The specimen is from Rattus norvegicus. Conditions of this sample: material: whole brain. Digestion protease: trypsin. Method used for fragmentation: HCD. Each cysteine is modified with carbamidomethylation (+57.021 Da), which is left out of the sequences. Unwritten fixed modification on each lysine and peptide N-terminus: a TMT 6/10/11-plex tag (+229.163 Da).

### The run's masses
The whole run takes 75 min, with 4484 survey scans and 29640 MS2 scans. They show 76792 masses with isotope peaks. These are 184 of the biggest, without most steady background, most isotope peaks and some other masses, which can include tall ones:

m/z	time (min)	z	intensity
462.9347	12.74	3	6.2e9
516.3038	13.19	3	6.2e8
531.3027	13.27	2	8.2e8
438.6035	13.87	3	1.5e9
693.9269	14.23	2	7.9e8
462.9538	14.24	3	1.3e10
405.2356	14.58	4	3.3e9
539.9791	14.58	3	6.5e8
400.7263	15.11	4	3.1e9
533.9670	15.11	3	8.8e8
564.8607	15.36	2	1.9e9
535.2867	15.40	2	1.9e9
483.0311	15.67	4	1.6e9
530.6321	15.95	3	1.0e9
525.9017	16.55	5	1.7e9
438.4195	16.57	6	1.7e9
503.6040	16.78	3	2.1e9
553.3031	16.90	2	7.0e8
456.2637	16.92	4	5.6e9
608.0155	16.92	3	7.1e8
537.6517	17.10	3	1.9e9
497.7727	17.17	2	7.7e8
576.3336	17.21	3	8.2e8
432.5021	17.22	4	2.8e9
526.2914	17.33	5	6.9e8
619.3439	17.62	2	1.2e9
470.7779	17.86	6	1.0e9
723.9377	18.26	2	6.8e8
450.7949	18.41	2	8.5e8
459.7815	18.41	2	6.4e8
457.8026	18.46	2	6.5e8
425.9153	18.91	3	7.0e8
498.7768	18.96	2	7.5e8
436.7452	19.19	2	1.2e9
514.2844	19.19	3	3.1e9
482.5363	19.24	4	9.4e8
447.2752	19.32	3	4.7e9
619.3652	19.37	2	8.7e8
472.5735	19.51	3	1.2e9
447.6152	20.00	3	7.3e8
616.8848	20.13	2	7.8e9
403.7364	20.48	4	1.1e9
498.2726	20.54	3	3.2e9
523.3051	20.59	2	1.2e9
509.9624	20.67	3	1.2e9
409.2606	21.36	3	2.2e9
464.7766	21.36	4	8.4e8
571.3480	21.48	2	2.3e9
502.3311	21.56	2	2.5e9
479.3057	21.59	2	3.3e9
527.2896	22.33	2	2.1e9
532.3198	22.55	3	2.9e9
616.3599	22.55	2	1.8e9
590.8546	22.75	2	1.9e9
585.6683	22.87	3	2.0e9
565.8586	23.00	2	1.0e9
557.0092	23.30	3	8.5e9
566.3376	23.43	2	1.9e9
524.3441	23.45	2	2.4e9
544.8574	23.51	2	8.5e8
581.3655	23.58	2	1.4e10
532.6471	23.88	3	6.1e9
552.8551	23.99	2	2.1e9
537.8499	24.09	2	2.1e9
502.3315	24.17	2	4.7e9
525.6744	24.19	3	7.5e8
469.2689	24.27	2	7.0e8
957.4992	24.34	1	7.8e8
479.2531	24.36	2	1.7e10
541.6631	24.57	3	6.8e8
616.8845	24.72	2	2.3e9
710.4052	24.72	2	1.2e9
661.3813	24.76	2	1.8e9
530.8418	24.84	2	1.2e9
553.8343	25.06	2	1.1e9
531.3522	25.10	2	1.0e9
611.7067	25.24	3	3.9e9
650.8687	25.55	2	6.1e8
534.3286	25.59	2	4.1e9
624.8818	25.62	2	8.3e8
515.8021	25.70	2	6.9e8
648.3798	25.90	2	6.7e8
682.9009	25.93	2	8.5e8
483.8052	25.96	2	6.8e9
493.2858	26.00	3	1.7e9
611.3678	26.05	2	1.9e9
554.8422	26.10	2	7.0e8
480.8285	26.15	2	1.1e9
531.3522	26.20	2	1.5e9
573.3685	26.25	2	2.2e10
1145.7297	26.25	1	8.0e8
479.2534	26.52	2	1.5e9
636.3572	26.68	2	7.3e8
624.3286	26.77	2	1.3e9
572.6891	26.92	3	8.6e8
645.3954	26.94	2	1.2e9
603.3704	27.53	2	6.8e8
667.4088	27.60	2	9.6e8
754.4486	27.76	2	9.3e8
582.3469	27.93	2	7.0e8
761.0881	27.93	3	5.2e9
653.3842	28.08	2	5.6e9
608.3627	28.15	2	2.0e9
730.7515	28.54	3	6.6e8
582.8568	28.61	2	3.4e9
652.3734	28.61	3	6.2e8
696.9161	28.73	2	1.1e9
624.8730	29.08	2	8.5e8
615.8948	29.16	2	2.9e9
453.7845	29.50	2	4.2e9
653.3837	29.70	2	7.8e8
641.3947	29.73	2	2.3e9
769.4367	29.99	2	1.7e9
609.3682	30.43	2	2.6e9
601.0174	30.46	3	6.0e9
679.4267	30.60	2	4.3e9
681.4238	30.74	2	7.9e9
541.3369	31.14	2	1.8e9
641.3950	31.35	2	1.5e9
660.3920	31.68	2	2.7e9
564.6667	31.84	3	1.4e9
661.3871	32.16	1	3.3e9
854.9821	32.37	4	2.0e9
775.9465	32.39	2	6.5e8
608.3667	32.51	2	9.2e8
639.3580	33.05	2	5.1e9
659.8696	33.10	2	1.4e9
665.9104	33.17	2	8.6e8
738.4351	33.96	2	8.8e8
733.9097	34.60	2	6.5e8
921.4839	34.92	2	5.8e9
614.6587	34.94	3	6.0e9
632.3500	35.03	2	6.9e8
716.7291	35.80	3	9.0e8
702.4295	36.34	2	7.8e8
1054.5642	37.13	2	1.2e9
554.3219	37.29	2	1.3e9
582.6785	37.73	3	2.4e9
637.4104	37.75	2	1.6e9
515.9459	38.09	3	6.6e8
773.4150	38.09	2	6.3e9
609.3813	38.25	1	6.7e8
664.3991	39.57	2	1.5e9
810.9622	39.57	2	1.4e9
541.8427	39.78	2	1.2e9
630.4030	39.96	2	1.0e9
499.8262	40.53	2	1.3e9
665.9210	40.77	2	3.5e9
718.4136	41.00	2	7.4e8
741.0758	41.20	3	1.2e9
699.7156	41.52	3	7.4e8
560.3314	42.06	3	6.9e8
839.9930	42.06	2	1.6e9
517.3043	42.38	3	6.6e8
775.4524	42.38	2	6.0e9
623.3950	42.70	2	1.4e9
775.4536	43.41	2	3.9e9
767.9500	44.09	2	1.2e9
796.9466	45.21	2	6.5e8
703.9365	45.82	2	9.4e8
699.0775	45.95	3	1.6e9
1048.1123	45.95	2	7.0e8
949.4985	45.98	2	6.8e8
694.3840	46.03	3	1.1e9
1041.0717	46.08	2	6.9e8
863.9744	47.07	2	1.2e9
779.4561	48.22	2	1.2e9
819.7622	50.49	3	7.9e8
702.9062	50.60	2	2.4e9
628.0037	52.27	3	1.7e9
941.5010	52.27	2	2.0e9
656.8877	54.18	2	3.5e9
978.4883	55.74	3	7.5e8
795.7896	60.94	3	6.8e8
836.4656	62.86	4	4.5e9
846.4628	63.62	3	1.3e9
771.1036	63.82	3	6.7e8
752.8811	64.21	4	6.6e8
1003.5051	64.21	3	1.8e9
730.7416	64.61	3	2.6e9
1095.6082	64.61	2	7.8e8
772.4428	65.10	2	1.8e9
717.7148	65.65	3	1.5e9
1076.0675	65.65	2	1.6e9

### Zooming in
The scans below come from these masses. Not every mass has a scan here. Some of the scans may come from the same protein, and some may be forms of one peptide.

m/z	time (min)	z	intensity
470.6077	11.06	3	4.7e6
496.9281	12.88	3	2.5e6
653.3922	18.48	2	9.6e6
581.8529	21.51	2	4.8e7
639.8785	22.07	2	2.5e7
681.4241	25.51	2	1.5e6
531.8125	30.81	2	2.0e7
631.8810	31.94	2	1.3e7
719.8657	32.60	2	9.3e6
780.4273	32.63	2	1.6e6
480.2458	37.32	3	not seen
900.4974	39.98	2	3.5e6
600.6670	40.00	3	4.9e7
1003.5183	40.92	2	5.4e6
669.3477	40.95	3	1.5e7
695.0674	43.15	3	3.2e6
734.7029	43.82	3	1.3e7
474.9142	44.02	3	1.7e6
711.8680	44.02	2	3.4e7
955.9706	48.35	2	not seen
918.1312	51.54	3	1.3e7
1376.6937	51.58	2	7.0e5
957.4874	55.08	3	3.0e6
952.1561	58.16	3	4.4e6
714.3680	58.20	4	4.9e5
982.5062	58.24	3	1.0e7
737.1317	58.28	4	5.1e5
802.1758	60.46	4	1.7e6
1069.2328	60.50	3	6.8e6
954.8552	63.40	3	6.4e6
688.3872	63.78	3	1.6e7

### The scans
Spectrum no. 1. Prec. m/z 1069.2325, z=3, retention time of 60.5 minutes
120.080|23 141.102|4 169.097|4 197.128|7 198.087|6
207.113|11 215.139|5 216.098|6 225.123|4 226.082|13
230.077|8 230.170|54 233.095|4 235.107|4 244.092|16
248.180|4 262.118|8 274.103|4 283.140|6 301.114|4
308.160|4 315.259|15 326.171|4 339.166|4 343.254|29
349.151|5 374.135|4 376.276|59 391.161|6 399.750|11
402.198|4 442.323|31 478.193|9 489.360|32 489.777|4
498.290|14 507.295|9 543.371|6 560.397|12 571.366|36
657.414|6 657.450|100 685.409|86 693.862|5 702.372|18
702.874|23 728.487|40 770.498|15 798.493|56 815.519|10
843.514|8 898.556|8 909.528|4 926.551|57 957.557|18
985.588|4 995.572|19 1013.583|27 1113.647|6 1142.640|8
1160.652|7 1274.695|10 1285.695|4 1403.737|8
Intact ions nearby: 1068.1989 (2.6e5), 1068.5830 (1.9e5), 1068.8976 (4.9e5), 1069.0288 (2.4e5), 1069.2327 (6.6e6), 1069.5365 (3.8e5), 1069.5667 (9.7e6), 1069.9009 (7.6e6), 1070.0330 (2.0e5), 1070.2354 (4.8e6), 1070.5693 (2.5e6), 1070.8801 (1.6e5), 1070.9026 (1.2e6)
Sequence: IVENLQSFNEITAMTGDGVNDAPALK - 0.99
Source protein: Sarcoplasmic/endoplasmic reticulum calcium ATPase 3 (Atp2a3, P18596)
Matched peaks:
120.080  imm. F
141.102  int AP-CO
169.097  int AP
197.128  int IT-H2O
198.087  int QS-H2O
207.113  int SF-CO
215.139  int IT
216.098  int QS
226.082  int EN-H2O
230.077  int ND
230.170  tag ion
233.095  int MT
235.107  int SF
244.092  int EN
262.118  int FN
274.103  int TGD
301.114  int NDA
315.259  a1
343.254  b1
349.151  int SFN
376.276  y1
391.161  int FNE
442.323  b2
478.193  int SFNE
489.360  y2
543.371  a3
560.397  y3
571.366  b3
657.414  a4
657.450  y4
685.409  b4
728.487  y5
770.498  a5
798.493  b5
843.514  y6
898.556  a6
909.528  b6-NH3
926.551  b6
957.557  y7
985.588  a7
995.572  b7-H2O
1013.583  b7
1113.647  y9
1142.640  b8-H2O
1160.652  b8
1274.695  b9
1285.695  y11
1403.737  b10

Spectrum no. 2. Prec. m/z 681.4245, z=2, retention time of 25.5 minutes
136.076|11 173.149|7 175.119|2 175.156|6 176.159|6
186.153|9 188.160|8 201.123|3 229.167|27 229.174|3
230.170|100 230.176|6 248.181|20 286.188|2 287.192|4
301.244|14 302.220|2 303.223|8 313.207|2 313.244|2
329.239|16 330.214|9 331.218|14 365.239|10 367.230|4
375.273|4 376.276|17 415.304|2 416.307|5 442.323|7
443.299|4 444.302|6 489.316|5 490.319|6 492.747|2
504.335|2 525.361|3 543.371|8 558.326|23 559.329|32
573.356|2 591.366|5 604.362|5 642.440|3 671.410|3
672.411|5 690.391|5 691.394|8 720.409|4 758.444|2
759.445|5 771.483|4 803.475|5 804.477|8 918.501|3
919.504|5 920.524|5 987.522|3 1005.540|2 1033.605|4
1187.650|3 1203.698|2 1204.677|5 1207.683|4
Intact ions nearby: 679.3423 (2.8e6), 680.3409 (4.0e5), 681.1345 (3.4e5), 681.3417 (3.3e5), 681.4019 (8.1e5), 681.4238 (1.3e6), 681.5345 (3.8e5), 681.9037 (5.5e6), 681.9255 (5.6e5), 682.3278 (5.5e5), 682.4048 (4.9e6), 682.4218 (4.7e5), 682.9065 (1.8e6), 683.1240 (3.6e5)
Sequence: VITVESQK - 0.99
Source protein: [histone H3]-lysine(4) N-methyltransferase (Setd1b, A0A8I6ANV4)
Matched peaks:
230.170  tag ion
301.244  a1
329.239  b1
376.276  y1
442.323  b2
504.335  y2
525.361  b3-H2O
543.371  b3
573.356  y3-H2O
591.366  y3
642.440  b4
720.409  y4
771.483  b5
920.524  y6
1033.605  y7
Further peaks fit a co-eluting peptide: TIDLSNNK (2+, m/z 681.90): b2 444.302, y2 490.319, b3 559.329, y3 604.362, b4 672.411, y4 691.394, b5 759.445, y5 804.477, y6 919.504

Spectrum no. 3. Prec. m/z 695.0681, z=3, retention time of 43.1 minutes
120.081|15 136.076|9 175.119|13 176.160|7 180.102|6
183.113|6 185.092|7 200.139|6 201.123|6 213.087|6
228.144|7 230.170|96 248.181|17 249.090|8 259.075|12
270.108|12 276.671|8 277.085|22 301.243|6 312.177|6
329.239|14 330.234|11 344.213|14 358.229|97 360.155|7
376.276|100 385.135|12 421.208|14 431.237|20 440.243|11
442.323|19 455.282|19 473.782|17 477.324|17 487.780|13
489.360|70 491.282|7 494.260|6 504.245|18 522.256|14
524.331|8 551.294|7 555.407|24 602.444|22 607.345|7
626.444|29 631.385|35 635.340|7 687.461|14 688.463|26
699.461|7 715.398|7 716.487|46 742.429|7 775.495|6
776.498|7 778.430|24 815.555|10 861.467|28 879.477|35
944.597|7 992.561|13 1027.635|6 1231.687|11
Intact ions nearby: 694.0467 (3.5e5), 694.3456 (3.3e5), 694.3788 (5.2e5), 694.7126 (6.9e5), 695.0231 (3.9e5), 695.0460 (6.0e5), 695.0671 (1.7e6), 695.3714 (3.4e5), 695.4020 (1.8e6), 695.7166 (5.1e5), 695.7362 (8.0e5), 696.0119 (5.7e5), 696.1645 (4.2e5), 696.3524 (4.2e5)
Sequence: QPPPETIM[+15.9949]EVNLLK - 0.99
Source protein: Disks large homolog 3 (Dlg3, Q62936)
Matched peaks:
230.170  tag ion
249.090  int M[+15.9949]E-CO
259.075  int M[+15.9949]E-H2O
277.085  int M[+15.9949]E
330.234  a1
358.229  b1
376.276  y1
421.208  int PPPE
455.282  b2
489.360  y2
522.256  int PPPET
602.444  y3
635.340  int PPPETI
699.461  y4-NH3
716.487  y4
778.430  b5
815.555  y5
861.467  b6-H2O
879.477  b6
944.597  y6
992.561  b7
1027.635  y7-CH4SO

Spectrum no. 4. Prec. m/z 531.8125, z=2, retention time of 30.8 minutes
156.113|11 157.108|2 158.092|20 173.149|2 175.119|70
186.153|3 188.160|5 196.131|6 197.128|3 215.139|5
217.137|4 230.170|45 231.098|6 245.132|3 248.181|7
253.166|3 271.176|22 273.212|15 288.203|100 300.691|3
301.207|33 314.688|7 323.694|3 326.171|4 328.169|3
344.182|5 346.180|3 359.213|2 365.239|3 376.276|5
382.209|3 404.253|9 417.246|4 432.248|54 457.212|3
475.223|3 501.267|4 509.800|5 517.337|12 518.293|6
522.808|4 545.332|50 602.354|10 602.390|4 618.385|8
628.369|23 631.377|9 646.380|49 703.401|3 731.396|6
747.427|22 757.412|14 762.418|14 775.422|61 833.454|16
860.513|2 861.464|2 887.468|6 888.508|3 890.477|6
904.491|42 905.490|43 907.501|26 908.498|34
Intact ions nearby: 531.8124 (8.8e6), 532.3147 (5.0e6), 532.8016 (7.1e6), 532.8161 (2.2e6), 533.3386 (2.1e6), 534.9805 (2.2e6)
Sequence: AMLTELR - 0.99
Source protein: N-acylneuraminate-9-phosphatase (Nanp, Q5M969)
Matched peaks:
157.108  y1-H2O
158.092  y1-NH3
175.119  y1
197.128  int LT-H2O
215.139  int LT
217.137  int ML-CO
230.170  tag ion
231.098  int TE
245.132  int ML
271.176  y2-NH3
273.212  a1
288.203  y2
301.207  b1
326.171  int LTE-H2O
328.169  int MLT-H2O
344.182  int LTE
346.180  int MLT
404.253  a2
417.246  y3
432.248  b2
475.223  int MLTE
501.267  y4-NH3
517.337  a3
518.293  y4
522.808  parent-H2O²⁺
545.332  b3
618.385  a4
628.369  b4-H2O
631.377  y5
646.380  b4
747.427  a5
757.412  b5-H2O
762.418  y6
775.422  b5
860.513  a6
888.508  b6

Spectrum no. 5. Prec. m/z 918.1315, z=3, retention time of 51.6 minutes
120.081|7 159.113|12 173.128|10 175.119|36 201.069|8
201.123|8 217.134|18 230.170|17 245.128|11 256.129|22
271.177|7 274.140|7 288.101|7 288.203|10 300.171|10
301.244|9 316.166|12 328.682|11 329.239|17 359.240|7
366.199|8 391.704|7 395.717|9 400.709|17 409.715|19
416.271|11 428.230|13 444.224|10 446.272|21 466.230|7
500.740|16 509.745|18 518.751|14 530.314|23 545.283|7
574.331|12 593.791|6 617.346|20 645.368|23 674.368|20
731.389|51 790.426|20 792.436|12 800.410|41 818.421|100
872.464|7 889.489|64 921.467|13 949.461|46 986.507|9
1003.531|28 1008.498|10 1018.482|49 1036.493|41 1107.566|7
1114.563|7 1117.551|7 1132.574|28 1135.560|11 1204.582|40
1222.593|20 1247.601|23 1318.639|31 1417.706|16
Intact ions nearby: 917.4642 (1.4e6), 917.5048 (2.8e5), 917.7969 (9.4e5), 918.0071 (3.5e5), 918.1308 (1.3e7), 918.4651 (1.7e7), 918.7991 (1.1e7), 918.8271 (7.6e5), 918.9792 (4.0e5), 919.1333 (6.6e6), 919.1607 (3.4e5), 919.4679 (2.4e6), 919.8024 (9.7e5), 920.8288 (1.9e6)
Sequence: VSNSGGSMSVSLVADENPFAQSALR - 0.99
Source protein: Gelsolin (Gsn, Q68FP1)
Matched peaks:
120.081  imm. F
173.128  int SL-CO
175.119  y1
201.123  int SL
217.134  int PF-CO
230.170  tag ion
245.128  int PF
256.129  int SVS-H2O
271.177  y2-NH3
274.140  int SVS
288.203  y2
301.244  a1
316.166  int PFA
329.239  b1
359.240  y3
416.271  b2
444.224  int PFAQ
446.272  y4
530.314  b3
574.331  y5
617.346  b4
645.368  y6
674.368  b5
731.389  b6
790.426  a7
792.436  y7
800.410  b7-H2O
818.421  b7
872.464  y8-NH3
889.489  y8
921.467  a8
949.461  b8
986.507  y9-NH3
1003.531  y9
1008.498  a9
1018.482  b9-H2O
1036.493  b9
1107.566  a10
1114.563  y10-H2O
1117.551  b10-H2O
1132.574  y10
1135.560  b10
1204.582  b11-H2O
1222.593  b11
1247.601  y11
1318.639  y12
1417.706  y13

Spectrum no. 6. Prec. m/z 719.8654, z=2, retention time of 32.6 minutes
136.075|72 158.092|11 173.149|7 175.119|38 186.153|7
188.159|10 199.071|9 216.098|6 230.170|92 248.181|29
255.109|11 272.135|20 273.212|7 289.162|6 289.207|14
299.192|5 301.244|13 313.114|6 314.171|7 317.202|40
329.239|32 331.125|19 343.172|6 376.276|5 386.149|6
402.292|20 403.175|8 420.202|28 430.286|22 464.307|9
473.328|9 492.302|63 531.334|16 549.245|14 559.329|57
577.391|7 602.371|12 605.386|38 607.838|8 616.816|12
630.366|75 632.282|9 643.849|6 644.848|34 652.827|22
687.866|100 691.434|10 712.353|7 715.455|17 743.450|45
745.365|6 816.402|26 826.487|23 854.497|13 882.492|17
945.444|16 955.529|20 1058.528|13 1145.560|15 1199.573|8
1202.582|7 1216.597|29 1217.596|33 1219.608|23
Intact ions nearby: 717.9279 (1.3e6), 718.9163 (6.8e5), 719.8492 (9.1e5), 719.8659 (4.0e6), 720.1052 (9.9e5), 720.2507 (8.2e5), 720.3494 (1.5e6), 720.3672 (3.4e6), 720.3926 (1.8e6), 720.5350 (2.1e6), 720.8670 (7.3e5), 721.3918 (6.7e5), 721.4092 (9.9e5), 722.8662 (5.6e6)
Sequence: SIEALM[+15.9949]EMNR - 0.99
Source protein: Disks large homolog 3 (Dlg3, Q62936)
Matched peaks:
158.092  y1-NH3
175.119  y1
230.170  tag ion
272.135  y2-NH3
289.162  y2
289.207  a1
314.171  int IEA
317.202  b1
402.292  a2
403.175  y3-NH3
420.202  y3
430.286  b2
531.334  a3
549.245  y4
559.329  b3
602.371  a4
630.366  b4
632.282  y5-CH4SO
687.866  parent-CH4SO²⁺
715.455  a5
743.450  b5
745.365  y6-CH4SO
816.402  y7-CH4SO
826.487  b6-CH4SO
945.444  y8-CH4SO
955.529  b7-CH4SO
1058.528  y9-CH4SO

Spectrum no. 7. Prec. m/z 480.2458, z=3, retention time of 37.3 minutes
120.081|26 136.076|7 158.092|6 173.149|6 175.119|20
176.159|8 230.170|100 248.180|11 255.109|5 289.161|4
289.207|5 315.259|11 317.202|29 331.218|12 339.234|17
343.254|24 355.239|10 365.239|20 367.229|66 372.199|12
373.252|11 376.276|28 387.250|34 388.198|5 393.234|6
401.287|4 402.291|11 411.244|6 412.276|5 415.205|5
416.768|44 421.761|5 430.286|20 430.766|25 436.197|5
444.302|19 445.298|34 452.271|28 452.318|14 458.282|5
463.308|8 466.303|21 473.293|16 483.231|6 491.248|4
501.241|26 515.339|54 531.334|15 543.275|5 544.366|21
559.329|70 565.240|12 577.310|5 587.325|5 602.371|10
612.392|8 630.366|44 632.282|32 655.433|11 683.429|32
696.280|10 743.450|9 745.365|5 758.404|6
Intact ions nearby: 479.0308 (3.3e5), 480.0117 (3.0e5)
The same neutral mass as scan 6, in a different charge state, but 5 min later. A modification may sit on another residue here, which would move the fragments between the two sites. Shared peaks include that scan's b1, b2, b3, b4, b5, y1 and y2.
Sequence: SIEALMEM[+15.9949]NR - 0.99
Source protein: Disks large homolog 3 (Dlg3, Q62936)
Matched peaks:
158.092  y1-NH3
175.119  y1
230.170  tag ion
289.161  y2
289.207  a1
317.202  b1
372.199  y3-CH4SO
402.291  a2
412.276  b2-H2O
430.286  b2
436.197  y3
501.241  y4-CH4SO
531.334  a3
559.329  b3
565.240  y4
602.371  a4
630.366  b4
632.282  y5-CH4SO
696.280  y5
743.450  b5
745.365  y6-CH4SO

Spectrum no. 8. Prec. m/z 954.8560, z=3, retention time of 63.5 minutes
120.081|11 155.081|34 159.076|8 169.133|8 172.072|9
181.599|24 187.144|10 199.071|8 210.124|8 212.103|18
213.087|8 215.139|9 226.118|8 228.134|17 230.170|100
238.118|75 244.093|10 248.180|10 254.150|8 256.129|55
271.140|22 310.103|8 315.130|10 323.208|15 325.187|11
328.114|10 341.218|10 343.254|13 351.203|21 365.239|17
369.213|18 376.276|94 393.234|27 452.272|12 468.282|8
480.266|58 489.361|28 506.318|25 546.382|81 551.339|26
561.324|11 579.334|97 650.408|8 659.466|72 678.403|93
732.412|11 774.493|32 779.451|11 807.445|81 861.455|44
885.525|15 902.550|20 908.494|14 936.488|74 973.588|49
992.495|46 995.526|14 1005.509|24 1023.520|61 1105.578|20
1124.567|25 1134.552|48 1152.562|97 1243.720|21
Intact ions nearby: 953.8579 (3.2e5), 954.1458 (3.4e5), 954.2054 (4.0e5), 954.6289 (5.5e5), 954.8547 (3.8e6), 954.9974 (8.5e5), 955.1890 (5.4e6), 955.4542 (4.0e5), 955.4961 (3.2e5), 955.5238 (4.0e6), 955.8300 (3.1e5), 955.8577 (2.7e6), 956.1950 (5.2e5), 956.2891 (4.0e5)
Sequence: YSVVEESEPGTLVGNVAQDLGLK - 0.99
Source protein: Protocadherin gamma-C5 (Pcdhgc5, C6JUM5)
Matched peaks:
155.081  int PG
159.076  int GT
172.072  int GN
187.144  int TL-CO
215.139  int TL
230.170  tag ion
238.118  int PGT-H2O
244.093  int QD
256.129  int PGT
271.140  int VGN
315.130  int AQD
365.239  a1
369.213  int PGTL
376.276  y1
393.234  b1
452.272  a2
468.282  int PGTLV
480.266  b2
489.361  y2
546.382  y3
551.339  a3
561.324  b3-H2O
579.334  b3
650.408  a4
659.466  y4
678.403  b4
774.493  y5
779.451  a5
807.445  b5
885.525  y6-NH3
902.550  y6
908.494  a6
936.488  b6
973.588  y7
995.526  a7
1005.509  b7-H2O
1023.520  b7
1124.567  a8
1134.552  b8-H2O
1152.562  b8
1243.720  y10

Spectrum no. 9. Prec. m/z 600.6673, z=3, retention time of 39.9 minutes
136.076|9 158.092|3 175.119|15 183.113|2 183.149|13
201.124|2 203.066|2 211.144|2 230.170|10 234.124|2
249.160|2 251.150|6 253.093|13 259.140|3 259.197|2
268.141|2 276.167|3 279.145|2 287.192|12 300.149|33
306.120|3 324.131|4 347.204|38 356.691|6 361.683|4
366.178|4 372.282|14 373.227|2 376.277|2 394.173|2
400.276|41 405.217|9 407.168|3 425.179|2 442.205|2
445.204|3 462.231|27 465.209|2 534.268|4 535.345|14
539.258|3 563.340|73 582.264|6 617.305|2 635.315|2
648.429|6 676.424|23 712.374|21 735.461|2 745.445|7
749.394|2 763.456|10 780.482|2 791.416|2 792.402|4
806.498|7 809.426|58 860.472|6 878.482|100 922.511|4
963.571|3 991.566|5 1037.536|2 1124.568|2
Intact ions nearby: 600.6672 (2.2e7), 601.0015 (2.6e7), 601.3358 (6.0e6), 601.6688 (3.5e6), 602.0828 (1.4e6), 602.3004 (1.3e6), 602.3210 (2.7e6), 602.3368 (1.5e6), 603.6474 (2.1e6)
Sequence: GLYLSDIPLHDATR - 0.99
Source protein: Guanylate cyclase soluble subunit beta-1 (Gucy1b1, P20595)
Matched peaks:
136.076  imm. Y
158.092  y1-NH3
175.119  y1
183.113  int LS-H2O
183.149  int IP-CO
201.124  int LS
203.066  int SD
211.144  int IP
230.170  tag ion
251.150  int LH
253.093  int HD
259.140  y2-NH3
259.197  a1
276.167  y2
287.192  b1
300.149  y5²⁺
324.131  int HDA
347.204  y3
356.691  y6²⁺
366.178  int LHD
372.282  a2
400.276  b2
405.217  y7²⁺
425.179  int HDAT
445.204  y4-NH3
462.231  y4
534.268  int PLHDA
535.345  a3
563.340  b3
582.264  y5-NH3
635.315  int PLHDAT
648.429  a4
676.424  b4
712.374  y6
735.461  a5
745.445  b5-H2O
763.456  b5
791.416  y7-H2O
792.402  y7-NH3
809.426  y7
860.472  b6-H2O
878.482  b6
922.511  y8
963.571  a7
991.566  b7
1037.536  y9
1124.568  y10

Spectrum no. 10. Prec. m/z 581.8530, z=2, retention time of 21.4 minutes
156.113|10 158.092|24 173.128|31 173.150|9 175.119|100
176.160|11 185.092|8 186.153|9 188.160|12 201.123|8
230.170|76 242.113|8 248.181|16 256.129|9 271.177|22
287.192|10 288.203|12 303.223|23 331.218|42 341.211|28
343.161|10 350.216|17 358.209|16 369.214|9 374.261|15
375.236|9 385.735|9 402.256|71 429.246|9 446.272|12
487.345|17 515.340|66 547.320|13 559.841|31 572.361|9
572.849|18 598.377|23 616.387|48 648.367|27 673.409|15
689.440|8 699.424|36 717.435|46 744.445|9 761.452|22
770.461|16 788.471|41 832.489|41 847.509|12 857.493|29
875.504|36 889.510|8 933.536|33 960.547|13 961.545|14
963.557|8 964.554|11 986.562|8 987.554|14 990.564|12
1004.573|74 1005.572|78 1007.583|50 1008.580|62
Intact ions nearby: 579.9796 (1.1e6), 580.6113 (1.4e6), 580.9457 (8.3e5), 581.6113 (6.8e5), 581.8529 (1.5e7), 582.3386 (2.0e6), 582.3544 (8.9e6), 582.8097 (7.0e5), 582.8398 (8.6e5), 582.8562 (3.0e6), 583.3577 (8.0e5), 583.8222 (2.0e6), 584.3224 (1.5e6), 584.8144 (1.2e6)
Sequence: TAITTASIR - 0.99
Source protein: Hyccin PI4KA lipid kinase complex subunit 2 (Hycc2, A0ABK0LQQ4)
Matched peaks:
158.092  y1-NH3
173.128  int SI-CO
175.119  y1
201.123  int SI
230.170  tag ion
271.177  y2-NH3
288.203  y2
303.223  a1
331.218  b1
358.209  y3-NH3
374.261  a2
375.236  y3
402.256  b2
429.246  y4-NH3
446.272  y4
487.345  a3
515.340  b3
547.320  y5
572.849  parent-H2O²⁺
598.377  b4-H2O
616.387  b4
648.367  y6
689.440  a5
699.424  b5-H2O
717.435  b5
761.452  y7
770.461  b6-H2O
788.471  b6
832.489  y8
847.509  a7
857.493  b7-H2O
875.504  b7

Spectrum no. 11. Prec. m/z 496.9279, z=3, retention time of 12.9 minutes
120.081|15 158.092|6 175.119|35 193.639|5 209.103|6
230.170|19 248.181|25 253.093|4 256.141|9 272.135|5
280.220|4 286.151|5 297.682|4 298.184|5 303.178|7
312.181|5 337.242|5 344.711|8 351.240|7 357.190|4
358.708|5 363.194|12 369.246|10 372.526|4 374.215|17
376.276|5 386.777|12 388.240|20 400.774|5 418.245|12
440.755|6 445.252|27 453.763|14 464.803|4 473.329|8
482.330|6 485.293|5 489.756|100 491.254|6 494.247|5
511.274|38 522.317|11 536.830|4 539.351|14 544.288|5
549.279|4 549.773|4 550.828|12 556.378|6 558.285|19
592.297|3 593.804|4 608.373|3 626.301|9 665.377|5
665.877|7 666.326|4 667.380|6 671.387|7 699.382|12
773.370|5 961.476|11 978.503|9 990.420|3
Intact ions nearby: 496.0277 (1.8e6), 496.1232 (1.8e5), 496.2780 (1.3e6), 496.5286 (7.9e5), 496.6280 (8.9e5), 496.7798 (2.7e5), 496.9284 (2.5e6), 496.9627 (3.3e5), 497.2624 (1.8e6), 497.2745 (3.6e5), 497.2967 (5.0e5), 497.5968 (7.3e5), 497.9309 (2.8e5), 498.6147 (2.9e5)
Sequence: RLGCFDHAQR - 0.99
Source protein: (E3-independent) E2 ubiquitin-conjugating enzyme (Ube2o, A0A8I6A0W6)
Matched peaks:
120.081  imm. F
158.092  y1-NH3
175.119  y1
193.639  b1²⁺
209.103  int HA
230.170  tag ion
253.093  int DH
256.141  y4²⁺
286.151  y2-NH3
303.178  y2
357.190  y3-NH3
358.708  b4²⁺
374.215  y3
482.330  b2-NH3
489.756  b6²⁺
491.254  parent-NH3³⁺
494.247  y4-NH3
511.274  y4
539.351  b3-NH3
549.279  b7-H2O²⁺
549.773  b7-NH3²⁺
556.378  b3
558.285  b7²⁺
593.804  b8²⁺
626.301  y5
699.382  b4-NH3
773.370  y6
961.476  b6-NH3
978.503  b6
990.420  y8

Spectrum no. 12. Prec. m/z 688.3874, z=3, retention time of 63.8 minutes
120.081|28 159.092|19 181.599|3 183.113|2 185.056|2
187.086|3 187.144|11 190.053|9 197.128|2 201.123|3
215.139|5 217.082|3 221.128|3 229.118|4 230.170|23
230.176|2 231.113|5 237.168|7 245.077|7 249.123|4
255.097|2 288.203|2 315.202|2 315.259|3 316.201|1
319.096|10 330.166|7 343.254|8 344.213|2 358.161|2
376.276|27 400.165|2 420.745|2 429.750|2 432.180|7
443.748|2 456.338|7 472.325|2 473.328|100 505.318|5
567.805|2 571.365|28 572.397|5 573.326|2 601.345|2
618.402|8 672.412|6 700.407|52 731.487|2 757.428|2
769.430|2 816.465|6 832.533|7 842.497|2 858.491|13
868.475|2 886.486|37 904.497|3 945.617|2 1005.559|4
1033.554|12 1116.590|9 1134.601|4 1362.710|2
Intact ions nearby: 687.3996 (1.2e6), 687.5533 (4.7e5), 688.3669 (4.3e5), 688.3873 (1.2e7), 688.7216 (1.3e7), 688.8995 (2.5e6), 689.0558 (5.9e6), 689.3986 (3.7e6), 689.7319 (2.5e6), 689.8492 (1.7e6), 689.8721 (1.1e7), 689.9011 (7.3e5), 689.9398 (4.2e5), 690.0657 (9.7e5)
Sequence: LLDEWFTLDEVPK - 0.99
Source protein: Extended synaptotagmin 2 (Esyt2, A0ABK0L8J3)
Matched peaks:
120.081  imm. F
159.092  imm. W
187.144  int TL-CO
197.128  int VP
201.123  int LD-CO
215.139  int TL
217.082  int DE-CO
221.128  int FT-CO
229.118  int LD
230.170  tag ion
231.113  int FT-H2O
237.168  y2²⁺
245.077  int DE
249.123  int FT
315.259  a1
330.166  int TLD
343.254  b1
358.161  int LDE
376.276  y1
456.338  b2
473.328  y2
571.365  b3
572.397  y3
672.412  a4
700.407  b4
816.465  y5
858.491  a5
868.475  b5-H2O
886.486  b5
1005.559  a6
1033.554  b6
1116.590  b7-H2O
1134.601  b7
1362.710  b9

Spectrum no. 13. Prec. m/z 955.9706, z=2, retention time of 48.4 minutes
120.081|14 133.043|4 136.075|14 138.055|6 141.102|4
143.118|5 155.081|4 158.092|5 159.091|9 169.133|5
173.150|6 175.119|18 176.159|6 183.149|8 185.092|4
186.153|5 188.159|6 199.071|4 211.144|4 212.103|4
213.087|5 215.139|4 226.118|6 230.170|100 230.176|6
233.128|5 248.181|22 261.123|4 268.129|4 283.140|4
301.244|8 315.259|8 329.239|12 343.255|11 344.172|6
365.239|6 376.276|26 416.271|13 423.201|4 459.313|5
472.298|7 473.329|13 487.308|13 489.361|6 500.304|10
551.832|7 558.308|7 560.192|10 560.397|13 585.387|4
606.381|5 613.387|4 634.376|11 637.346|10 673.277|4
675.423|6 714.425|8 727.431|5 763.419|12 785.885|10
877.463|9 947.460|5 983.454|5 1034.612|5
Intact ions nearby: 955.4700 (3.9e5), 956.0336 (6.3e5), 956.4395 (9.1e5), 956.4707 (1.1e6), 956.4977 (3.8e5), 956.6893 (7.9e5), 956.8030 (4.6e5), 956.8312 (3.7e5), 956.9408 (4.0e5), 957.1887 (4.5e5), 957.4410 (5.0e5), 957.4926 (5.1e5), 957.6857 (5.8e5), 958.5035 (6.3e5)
Sequence: IELESEDNDYLWR - 0.99
Source protein: Isoform 3 of Electrogenic sodium bicarbonate cotransporter 1 (Slc4a4, Q9JI66-3) (or a close relative)
Matched peaks:
136.075  imm. Y
158.092  y1-NH3
159.091  imm. W
175.119  y1
230.170  tag ion
315.259  a1
343.255  b1
344.172  y2-NH3
472.298  b2
585.387  b3
637.346  y4
714.425  b4
947.460  parent-NH3²⁺

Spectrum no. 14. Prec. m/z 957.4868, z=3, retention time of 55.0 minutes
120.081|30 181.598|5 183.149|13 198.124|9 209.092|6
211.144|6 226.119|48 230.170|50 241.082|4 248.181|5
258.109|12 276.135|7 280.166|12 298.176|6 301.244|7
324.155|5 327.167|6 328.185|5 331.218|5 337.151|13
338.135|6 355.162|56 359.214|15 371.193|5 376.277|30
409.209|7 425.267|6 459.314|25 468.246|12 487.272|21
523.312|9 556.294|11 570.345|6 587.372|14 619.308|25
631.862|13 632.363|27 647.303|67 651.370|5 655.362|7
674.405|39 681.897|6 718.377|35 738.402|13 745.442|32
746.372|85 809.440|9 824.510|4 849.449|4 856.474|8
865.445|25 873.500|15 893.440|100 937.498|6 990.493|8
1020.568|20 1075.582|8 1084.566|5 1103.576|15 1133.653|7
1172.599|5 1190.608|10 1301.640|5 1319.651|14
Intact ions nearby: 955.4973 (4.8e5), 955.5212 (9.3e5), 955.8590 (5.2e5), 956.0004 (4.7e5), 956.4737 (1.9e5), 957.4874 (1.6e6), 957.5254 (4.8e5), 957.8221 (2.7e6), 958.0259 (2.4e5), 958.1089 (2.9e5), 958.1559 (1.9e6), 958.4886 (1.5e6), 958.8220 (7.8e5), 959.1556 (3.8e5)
Sequence: EQCVFPLSEPQELFQASQM[+15.9949]K - 0.99
Source protein: Formin 2 (Fmn2, A0A8I6AUE2)
Matched peaks:
120.081  imm. F
183.149  int PL-CO
198.124  int PQ-CO
211.144  int PL
226.119  int PQ
230.170  tag ion
258.109  int QE
276.135  int FQ
280.166  int PLS-H2O
298.176  int PLS
331.218  a1
337.151  int EPQ-H2O
355.162  int EPQ
359.214  b1
371.193  int QEL
376.277  y1
459.314  y2-CH4SO
468.246  int PQEL
487.272  b2
523.312  y2
587.372  y3-CH4SO
619.308  a3
647.303  b3
651.370  y3
674.405  y4-CH4SO
718.377  a4
738.402  y4
745.442  y5-CH4SO
746.372  b4
809.440  y5
865.445  a5
873.500  y6-CH4SO
893.440  b5
937.498  y6
990.493  b6
1020.568  y7-CH4SO
1075.582  a7
1084.566  y7
1103.576  b7
1133.653  y8-CH4SO
1172.599  b8-H2O
1190.608  b8
1301.640  b9-H2O
1319.651  b9

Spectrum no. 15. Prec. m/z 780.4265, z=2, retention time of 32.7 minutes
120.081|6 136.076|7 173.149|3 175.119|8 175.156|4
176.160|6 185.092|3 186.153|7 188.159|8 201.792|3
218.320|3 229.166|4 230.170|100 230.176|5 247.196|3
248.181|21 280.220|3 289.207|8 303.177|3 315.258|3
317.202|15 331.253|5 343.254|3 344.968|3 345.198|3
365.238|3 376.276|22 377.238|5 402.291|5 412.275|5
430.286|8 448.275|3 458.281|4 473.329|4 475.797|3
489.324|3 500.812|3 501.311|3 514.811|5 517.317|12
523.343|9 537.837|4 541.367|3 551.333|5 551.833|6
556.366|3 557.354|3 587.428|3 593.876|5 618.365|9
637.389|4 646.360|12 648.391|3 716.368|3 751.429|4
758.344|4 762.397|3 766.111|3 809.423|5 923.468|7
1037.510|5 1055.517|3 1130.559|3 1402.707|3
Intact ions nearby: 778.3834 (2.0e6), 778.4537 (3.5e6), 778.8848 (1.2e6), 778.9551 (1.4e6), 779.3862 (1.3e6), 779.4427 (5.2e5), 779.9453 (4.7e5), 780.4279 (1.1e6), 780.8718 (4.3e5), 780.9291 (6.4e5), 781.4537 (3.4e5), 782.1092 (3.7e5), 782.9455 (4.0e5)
Sequence: SLSEYNNFK - 0.99
Source protein: DNA-directed RNA polymerase subunit (Polr2a, D4A5A6)
Matched peaks:
120.081  imm. F
136.076  imm. Y
230.170  tag ion
289.207  a1
317.202  b1
376.276  y1
402.291  a2
412.275  b2-H2O
430.286  b2
489.324  a3
517.317  b3
523.343  y2
618.365  a4
637.389  y3
646.360  b4
751.429  y4
809.423  b5
923.468  b6
1037.510  b7
1130.559  y7

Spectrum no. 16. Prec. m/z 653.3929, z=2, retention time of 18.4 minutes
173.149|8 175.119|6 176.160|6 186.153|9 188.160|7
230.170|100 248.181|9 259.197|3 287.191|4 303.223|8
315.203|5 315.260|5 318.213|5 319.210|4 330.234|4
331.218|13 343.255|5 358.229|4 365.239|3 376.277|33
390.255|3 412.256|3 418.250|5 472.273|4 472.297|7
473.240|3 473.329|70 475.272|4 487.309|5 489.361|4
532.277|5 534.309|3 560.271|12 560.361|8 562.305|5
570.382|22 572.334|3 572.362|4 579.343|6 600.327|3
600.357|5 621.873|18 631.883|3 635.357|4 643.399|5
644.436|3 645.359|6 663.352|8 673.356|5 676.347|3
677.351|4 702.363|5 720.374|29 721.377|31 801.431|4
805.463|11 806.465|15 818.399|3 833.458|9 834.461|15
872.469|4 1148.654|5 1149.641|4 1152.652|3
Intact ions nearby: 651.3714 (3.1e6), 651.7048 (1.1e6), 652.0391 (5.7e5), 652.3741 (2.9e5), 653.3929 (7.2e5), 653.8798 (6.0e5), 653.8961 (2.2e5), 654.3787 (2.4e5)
Sequence: GTSSALSPK - 0.75; or none of these - 0.25
Source protein: Transcription factor HIVEP3 (Hivep3, A6IRY0), if the peptide is right
Matched peaks:
230.170  tag ion
259.197  a1
287.191  b1
376.277  y1
473.329  y2
475.272  b3
534.309  a4
560.361  y3
562.305  b4
805.463  a7
833.458  b7

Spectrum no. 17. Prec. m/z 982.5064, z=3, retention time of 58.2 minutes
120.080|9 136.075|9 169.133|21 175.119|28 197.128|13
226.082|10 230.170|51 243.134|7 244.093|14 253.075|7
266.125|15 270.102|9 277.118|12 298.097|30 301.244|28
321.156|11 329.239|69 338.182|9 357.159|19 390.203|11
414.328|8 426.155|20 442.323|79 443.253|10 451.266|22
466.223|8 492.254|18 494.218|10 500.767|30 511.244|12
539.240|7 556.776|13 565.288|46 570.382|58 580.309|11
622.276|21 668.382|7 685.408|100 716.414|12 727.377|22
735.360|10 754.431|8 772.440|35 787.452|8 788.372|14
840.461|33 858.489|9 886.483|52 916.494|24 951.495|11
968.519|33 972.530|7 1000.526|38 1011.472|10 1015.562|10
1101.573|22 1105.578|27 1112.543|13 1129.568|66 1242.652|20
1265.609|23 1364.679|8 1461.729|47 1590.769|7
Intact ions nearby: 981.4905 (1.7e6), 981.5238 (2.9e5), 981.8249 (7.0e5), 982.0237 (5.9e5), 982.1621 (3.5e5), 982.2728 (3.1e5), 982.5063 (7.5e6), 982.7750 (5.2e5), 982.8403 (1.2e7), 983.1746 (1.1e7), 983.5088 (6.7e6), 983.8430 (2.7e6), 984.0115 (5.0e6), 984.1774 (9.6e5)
Sequence: VIQDSNNELLEPVCHQLFELYR - 0.99
Source protein: Hyccin PI4KA lipid kinase complex subunit 2 (Hycc2, A0ABK0LQQ4)
Matched peaks:
120.080  imm. F
136.075  imm. Y
169.133  int PV-CO
175.119  y1
197.128  int PV
230.170  tag ion
243.134  int EL
244.093  int QD
266.125  int HQ
270.102  int CH-CO
277.118  int FE
298.097  int CH
301.244  a1
321.156  y2-NH3
329.239  b1
338.182  y2
357.159  int PVC
390.203  int LFE
414.328  a2
426.155  int CHQ
442.323  b2
451.266  y3
494.218  int PVCH
539.240  int CHQL
570.382  b3
580.309  y4
622.276  int PVCHQ
668.382  b4-NH3
685.408  b4
727.377  y5
735.360  int PVCHQL
754.431  b5-H2O
772.440  b5
840.461  y6
858.489  a6
886.483  b6
951.495  y7-NH3
968.519  y7
972.530  a7
1000.526  b7
1101.573  a8
1105.578  y8
1112.543  b8-NH3
1129.568  b8
1242.652  b9
1265.609  y9
1364.679  y10
1461.729  y11
1590.769  y12

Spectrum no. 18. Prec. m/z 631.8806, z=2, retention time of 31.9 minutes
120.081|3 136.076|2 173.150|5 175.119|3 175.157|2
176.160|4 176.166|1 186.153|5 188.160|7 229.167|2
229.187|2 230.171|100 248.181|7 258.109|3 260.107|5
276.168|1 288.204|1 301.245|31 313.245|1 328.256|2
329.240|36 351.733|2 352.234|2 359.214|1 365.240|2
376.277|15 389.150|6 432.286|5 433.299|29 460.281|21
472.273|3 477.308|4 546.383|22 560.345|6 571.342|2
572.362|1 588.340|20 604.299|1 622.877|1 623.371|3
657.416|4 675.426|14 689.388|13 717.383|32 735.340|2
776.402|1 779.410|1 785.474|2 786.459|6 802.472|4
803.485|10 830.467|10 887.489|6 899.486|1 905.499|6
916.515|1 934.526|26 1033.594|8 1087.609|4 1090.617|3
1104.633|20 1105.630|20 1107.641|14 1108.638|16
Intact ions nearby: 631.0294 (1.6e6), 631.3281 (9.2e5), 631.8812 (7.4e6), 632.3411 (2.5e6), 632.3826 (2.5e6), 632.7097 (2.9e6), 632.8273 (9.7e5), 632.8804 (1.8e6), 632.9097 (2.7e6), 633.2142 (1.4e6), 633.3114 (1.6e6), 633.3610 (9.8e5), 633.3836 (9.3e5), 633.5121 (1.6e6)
Sequence: VMQELGK - 0.99
Source protein: FERRY endosomal RAB5 effector complex subunit 3 (Ferry3, D4A770)
Matched peaks:
230.171  tag ion
258.109  int QE
260.107  int MQ
301.245  a1
329.240  b1
376.277  y1
389.150  int MQE
432.286  a2
433.299  y2
460.281  b2
546.383  y3
560.345  a3
588.340  b3
622.877  parent-H2O²⁺
623.371  parent-NH3²⁺
657.416  y4-H2O
675.426  y4
689.388  a4
717.383  b4
785.474  y5-H2O
786.459  y5-NH3
802.472  a5
803.485  y5
830.467  b5
887.489  b6
916.515  y6-H2O
934.526  y6

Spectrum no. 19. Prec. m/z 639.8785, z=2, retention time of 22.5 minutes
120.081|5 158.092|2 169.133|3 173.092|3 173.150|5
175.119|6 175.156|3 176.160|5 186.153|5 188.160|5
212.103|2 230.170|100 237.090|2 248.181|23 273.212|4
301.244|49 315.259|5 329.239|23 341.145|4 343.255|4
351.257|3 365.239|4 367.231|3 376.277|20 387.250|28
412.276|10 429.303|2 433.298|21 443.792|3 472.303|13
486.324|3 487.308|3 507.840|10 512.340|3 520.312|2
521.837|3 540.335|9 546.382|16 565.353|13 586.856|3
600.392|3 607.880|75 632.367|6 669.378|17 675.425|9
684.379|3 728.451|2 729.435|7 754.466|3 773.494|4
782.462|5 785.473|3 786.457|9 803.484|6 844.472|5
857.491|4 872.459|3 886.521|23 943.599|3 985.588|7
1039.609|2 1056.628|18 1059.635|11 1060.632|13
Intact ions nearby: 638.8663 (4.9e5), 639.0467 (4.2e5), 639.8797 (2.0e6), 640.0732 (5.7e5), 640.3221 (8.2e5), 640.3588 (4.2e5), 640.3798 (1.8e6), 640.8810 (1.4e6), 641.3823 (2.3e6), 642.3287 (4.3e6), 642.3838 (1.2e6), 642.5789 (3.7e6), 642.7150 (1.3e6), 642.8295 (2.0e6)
Relative to scan 18, this peptide measures about 16.00 Da heavier. The peaks in common include that scan's b1, y1, y2, y3, y4 and y5.
Sequence: VM[+15.9949]QELGK - 0.99
Source protein: FERRY endosomal RAB5 effector complex subunit 3 (Ferry3, D4A770)
Matched peaks:
230.170  tag ion
301.244  a1
329.239  b1
376.277  y1
412.276  b2-CH4SO
433.298  y2
540.335  b3-CH4SO
546.382  y3
607.880  parent-CH4SO²⁺
669.378  b4-CH4SO
675.425  y4
782.462  b5-CH4SO
785.473  y5-H2O
786.457  y5-NH3
803.484  y5
886.521  y6-CH4SO

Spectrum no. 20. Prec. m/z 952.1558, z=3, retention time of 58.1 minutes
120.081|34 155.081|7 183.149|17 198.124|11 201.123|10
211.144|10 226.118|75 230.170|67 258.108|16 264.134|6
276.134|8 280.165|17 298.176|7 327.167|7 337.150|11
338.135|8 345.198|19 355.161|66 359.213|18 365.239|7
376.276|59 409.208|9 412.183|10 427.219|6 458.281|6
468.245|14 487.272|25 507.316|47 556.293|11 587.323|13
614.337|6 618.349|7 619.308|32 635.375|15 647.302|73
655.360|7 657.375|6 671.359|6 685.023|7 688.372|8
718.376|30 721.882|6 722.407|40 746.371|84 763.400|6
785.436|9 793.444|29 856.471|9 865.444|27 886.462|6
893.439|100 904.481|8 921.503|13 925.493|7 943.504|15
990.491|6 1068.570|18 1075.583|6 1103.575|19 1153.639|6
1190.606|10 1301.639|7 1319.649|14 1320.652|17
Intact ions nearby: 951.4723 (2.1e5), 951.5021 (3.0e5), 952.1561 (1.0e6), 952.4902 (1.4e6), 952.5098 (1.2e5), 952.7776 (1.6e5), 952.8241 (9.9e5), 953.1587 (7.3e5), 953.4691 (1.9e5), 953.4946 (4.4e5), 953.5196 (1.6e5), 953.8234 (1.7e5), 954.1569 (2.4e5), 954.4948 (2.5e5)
Relative to scan 14, the neutral mass is about 15.99 Da lighter. The peaks in common include that scan's b3, b4, b5, b6, b7, b8, b9 and y1. Shifted by that mass: scan 14's y2 to 507.316, y3 to 635.375, y4 to 722.407, y5 to 793.444, y6 to 921.503.
Sequence: EQCVFPLSEPQELFQASQMK - 0.99
Source protein: Formin 2 (Fmn2, A0A8I6AUE2)
Matched peaks:
120.081  imm. F
183.149  int PL-CO
198.124  int PQ-CO
201.123  int LS
211.144  int PL
226.118  int PQ
230.170  tag ion
258.108  int QE
276.134  int FQ
280.165  int PLS-H2O
298.176  int PLS
337.150  int EPQ-H2O
355.161  int EPQ
359.213  b1
376.276  y1
427.219  int PLSE
468.245  int PQEL
487.272  b2
507.316  y2
618.349  y3-NH3
619.308  a3
635.375  y3
647.302  b3
718.376  a4
722.407  y4
746.371  b4
793.444  y5
865.444  a5
893.439  b5
904.481  y6-NH3
921.503  y6
990.491  b6
1068.570  y7
1075.583  a7
1103.575  b7
1190.606  b8
1301.639  b9-H2O
1319.649  b9
1320.652  b9 isotope

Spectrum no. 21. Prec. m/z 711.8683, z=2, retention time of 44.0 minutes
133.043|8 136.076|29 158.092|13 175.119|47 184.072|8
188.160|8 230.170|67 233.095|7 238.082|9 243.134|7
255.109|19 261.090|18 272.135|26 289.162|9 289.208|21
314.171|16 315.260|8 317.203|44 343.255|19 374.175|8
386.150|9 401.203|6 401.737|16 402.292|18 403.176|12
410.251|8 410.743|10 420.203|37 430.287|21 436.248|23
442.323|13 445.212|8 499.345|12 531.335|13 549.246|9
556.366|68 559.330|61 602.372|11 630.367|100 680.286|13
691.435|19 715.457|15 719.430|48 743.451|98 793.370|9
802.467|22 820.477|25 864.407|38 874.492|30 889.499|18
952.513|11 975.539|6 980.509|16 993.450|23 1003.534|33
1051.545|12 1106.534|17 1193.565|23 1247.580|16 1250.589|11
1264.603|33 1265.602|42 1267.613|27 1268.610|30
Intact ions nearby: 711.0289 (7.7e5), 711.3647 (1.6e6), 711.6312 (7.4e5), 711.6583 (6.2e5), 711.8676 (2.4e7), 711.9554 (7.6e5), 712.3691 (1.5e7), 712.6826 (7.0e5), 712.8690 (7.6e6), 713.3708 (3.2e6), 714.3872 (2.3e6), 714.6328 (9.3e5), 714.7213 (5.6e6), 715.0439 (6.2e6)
Against scan 7, this peptide measures about 15.99 Da lighter. The peaks in common include scan 7's b1, b2, b3, b4, b5, y1 and y2. Moved by the same mass: that scan's y3 to 420.203, y4 to 549.246, y5 to 680.286.
Sequence: SIEALMEMNR - 0.99
Source protein: Disks large homolog 3 (Dlg3, Q62936)
Matched peaks:
158.092  y1-NH3
175.119  y1
230.170  tag ion
233.095  int ME-CO
243.134  int IE
261.090  int ME
272.135  y2-NH3
289.162  y2
289.208  a1
314.171  int IEA
317.203  b1
374.175  int LME
402.292  a2
403.176  y3-NH3
420.203  y3
430.287  b2
445.212  int EALM
531.335  a3
549.246  y4
559.330  b3
602.372  a4
630.367  b4
680.286  y5
715.457  a5
743.451  b5
793.370  y6
864.407  y7
874.492  b6
975.539  a7
993.450  y8
1003.534  b7
1106.534  y9

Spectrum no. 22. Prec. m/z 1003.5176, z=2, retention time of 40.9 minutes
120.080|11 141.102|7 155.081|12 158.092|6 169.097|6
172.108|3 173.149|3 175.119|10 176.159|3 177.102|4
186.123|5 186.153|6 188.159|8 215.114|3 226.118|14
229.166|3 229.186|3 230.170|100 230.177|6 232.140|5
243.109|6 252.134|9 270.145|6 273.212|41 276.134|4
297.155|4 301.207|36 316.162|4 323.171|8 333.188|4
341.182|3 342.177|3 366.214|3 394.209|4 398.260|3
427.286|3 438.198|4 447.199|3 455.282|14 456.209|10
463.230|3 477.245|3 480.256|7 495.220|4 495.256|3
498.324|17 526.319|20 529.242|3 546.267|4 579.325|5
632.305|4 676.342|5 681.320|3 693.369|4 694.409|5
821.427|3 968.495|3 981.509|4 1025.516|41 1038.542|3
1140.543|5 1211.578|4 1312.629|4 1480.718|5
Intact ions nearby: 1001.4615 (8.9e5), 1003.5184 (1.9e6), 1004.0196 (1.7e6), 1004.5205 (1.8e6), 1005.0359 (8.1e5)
Sequence: APGAPATADGFQNVFTGR - 0.99
Source protein: Formin 2 (Fmn2, A0A8I6AUE2)
Matched peaks:
120.080  imm. F
141.102  int AP-CO
155.081  int PG
158.092  y1-NH3
169.097  int AP
175.119  y1
215.114  y2-NH3
226.118  int PGA
230.170  tag ion
232.140  y2
243.109  int QN
252.134  int PAT-H2O
270.145  int PAT
273.212  a1
276.134  int FQ
297.155  int GAPA
301.207  b1
316.162  y3-NH3
323.171  int PGAP
333.188  y3
341.182  int APAT
342.177  int QNV
394.209  int PGAPA
398.260  b2
427.286  a3
447.199  int GFQN
455.282  b3
456.209  int PATAD
463.230  y4-NH3
480.256  y4
495.256  int PGAPAT
498.324  a4
526.319  b4
579.325  y5
676.342  y6-NH3
693.369  y6
694.409  b6
821.427  y7
968.495  y8
1025.516  y9
1038.542  b10
1140.543  y10
1211.578  y11
1312.629  y12
1480.718  y14

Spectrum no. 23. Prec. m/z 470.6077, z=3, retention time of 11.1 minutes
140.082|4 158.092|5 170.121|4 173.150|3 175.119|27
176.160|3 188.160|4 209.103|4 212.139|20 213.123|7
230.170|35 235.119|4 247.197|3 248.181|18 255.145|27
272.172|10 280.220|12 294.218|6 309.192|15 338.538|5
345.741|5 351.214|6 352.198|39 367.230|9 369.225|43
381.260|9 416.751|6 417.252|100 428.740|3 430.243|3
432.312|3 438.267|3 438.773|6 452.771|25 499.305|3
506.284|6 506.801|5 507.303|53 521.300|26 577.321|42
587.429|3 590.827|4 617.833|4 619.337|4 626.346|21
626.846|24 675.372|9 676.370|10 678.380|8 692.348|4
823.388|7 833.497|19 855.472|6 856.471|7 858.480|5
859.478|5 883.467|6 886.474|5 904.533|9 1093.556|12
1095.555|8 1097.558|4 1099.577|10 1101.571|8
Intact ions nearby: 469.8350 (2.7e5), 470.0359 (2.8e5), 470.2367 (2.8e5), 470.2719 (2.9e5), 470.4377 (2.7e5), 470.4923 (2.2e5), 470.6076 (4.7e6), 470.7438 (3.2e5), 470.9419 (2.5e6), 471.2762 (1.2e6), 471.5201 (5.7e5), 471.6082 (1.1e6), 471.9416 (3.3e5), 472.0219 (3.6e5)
Sequence: KMDAHPPR - 0.99
Source protein: Gelsolin (Gsn, Q68FP1)
Matched peaks:
158.092  y1-NH3
175.119  y1
209.103  int AH
230.170  tag ion
235.119  int HP
255.145  y2-NH3
272.172  y2
294.218  b1²⁺
351.214  y3-H2O
352.198  y3-NH3
369.225  y3
417.252  b3²⁺
452.771  b4²⁺
506.284  y4
521.300  b5²⁺
577.321  y5
587.429  b1
692.348  y6
823.388  y7
833.497  b3
904.533  b4

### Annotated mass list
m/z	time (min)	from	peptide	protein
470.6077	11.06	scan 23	KMDAHPPR	Gsn
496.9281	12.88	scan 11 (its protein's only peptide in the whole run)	RLGCFDHAQR	Ube2o (rests on one peptide)
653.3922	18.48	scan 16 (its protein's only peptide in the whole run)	GTSSALSPK (uncertain)	Hivep3, if the peptide is right (rests on one peptide)
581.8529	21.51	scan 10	TAITTASIR	Hycc2
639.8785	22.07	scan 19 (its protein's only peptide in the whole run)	VM[+15.9949]QELGK	Ferry3 (rests on one peptide)
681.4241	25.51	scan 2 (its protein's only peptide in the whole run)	VITVESQK	Setd1b (rests on one peptide)
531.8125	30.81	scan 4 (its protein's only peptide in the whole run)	AMLTELR	Nanp (rests on one peptide)
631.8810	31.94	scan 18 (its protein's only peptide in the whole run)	VMQELGK	Ferry3 (rests on one peptide)
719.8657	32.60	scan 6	SIEALM[+15.9949]EMNR	Dlg3
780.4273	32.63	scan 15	SLSEYNNFK	Polr2a
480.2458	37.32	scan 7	SIEALMEM[+15.9949]NR	Dlg3
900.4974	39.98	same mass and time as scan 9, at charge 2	GLYLSDIPLHDATR	Gucy1b1
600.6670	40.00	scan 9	GLYLSDIPLHDATR	Gucy1b1
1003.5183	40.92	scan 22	APGAPATADGFQNVFTGR	Fmn2
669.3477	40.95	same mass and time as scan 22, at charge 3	APGAPATADGFQNVFTGR	Fmn2
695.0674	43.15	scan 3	QPPPETIM[+15.9949]EVNLLK	Dlg3
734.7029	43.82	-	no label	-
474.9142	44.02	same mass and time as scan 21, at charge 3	SIEALMEMNR	Dlg3
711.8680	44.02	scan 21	SIEALMEMNR	Dlg3
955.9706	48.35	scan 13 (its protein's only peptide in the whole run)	IELESEDNDYLWR	Slc4a4 (or a close relative) (rests on one peptide)
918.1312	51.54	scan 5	VSNSGGSMSVSLVADENPFAQSALR	Gsn
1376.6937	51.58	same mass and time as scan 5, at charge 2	VSNSGGSMSVSLVADENPFAQSALR	Gsn
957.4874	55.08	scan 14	EQCVFPLSEPQELFQASQM[+15.9949]K	Fmn2
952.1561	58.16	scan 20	EQCVFPLSEPQELFQASQMK	Fmn2
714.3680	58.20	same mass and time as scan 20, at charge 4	EQCVFPLSEPQELFQASQMK	Fmn2
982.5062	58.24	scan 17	VIQDSNNELLEPVCHQLFELYR	Hycc2
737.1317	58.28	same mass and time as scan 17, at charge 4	VIQDSNNELLEPVCHQLFELYR	Hycc2
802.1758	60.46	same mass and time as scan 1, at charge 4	IVENLQSFNEITAMTGDGVNDAPALK	Atp2a3
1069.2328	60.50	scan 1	IVENLQSFNEITAMTGDGVNDAPALK	Atp2a3
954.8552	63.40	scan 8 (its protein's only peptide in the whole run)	YSVVEESEPGTLVGNVAQDLGLK	Pcdhgc5 (rests on one peptide)
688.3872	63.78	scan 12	LLDEWFTLDEVPK	Esyt2

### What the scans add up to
- Scans 3, 6, 7 and 21: 2 peptides of Disks large homolog 3 (Dlg3, Q62936). These scans cover residues 236-249 and 779-788 of its 849 residues.
- Scans 5 and 23: 2 peptides of Gelsolin (Gsn, Q68FP1). These scans cover residues 301-325 and 659-666 of its 780 residues.
- Scans 10 and 17: 2 peptides of Hyccin PI4KA lipid kinase complex subunit 2 (Hycc2, A0ABK0LQQ4). These scans cover residues 44-65 and 315-323 of its 616 residues.
- Scans 14, 20 and 22: 2 peptides of Formin 2 (Fmn2, A0A8I6AUE2). These scans cover residues 507-524 and 1423-1442 of its 1592 residues.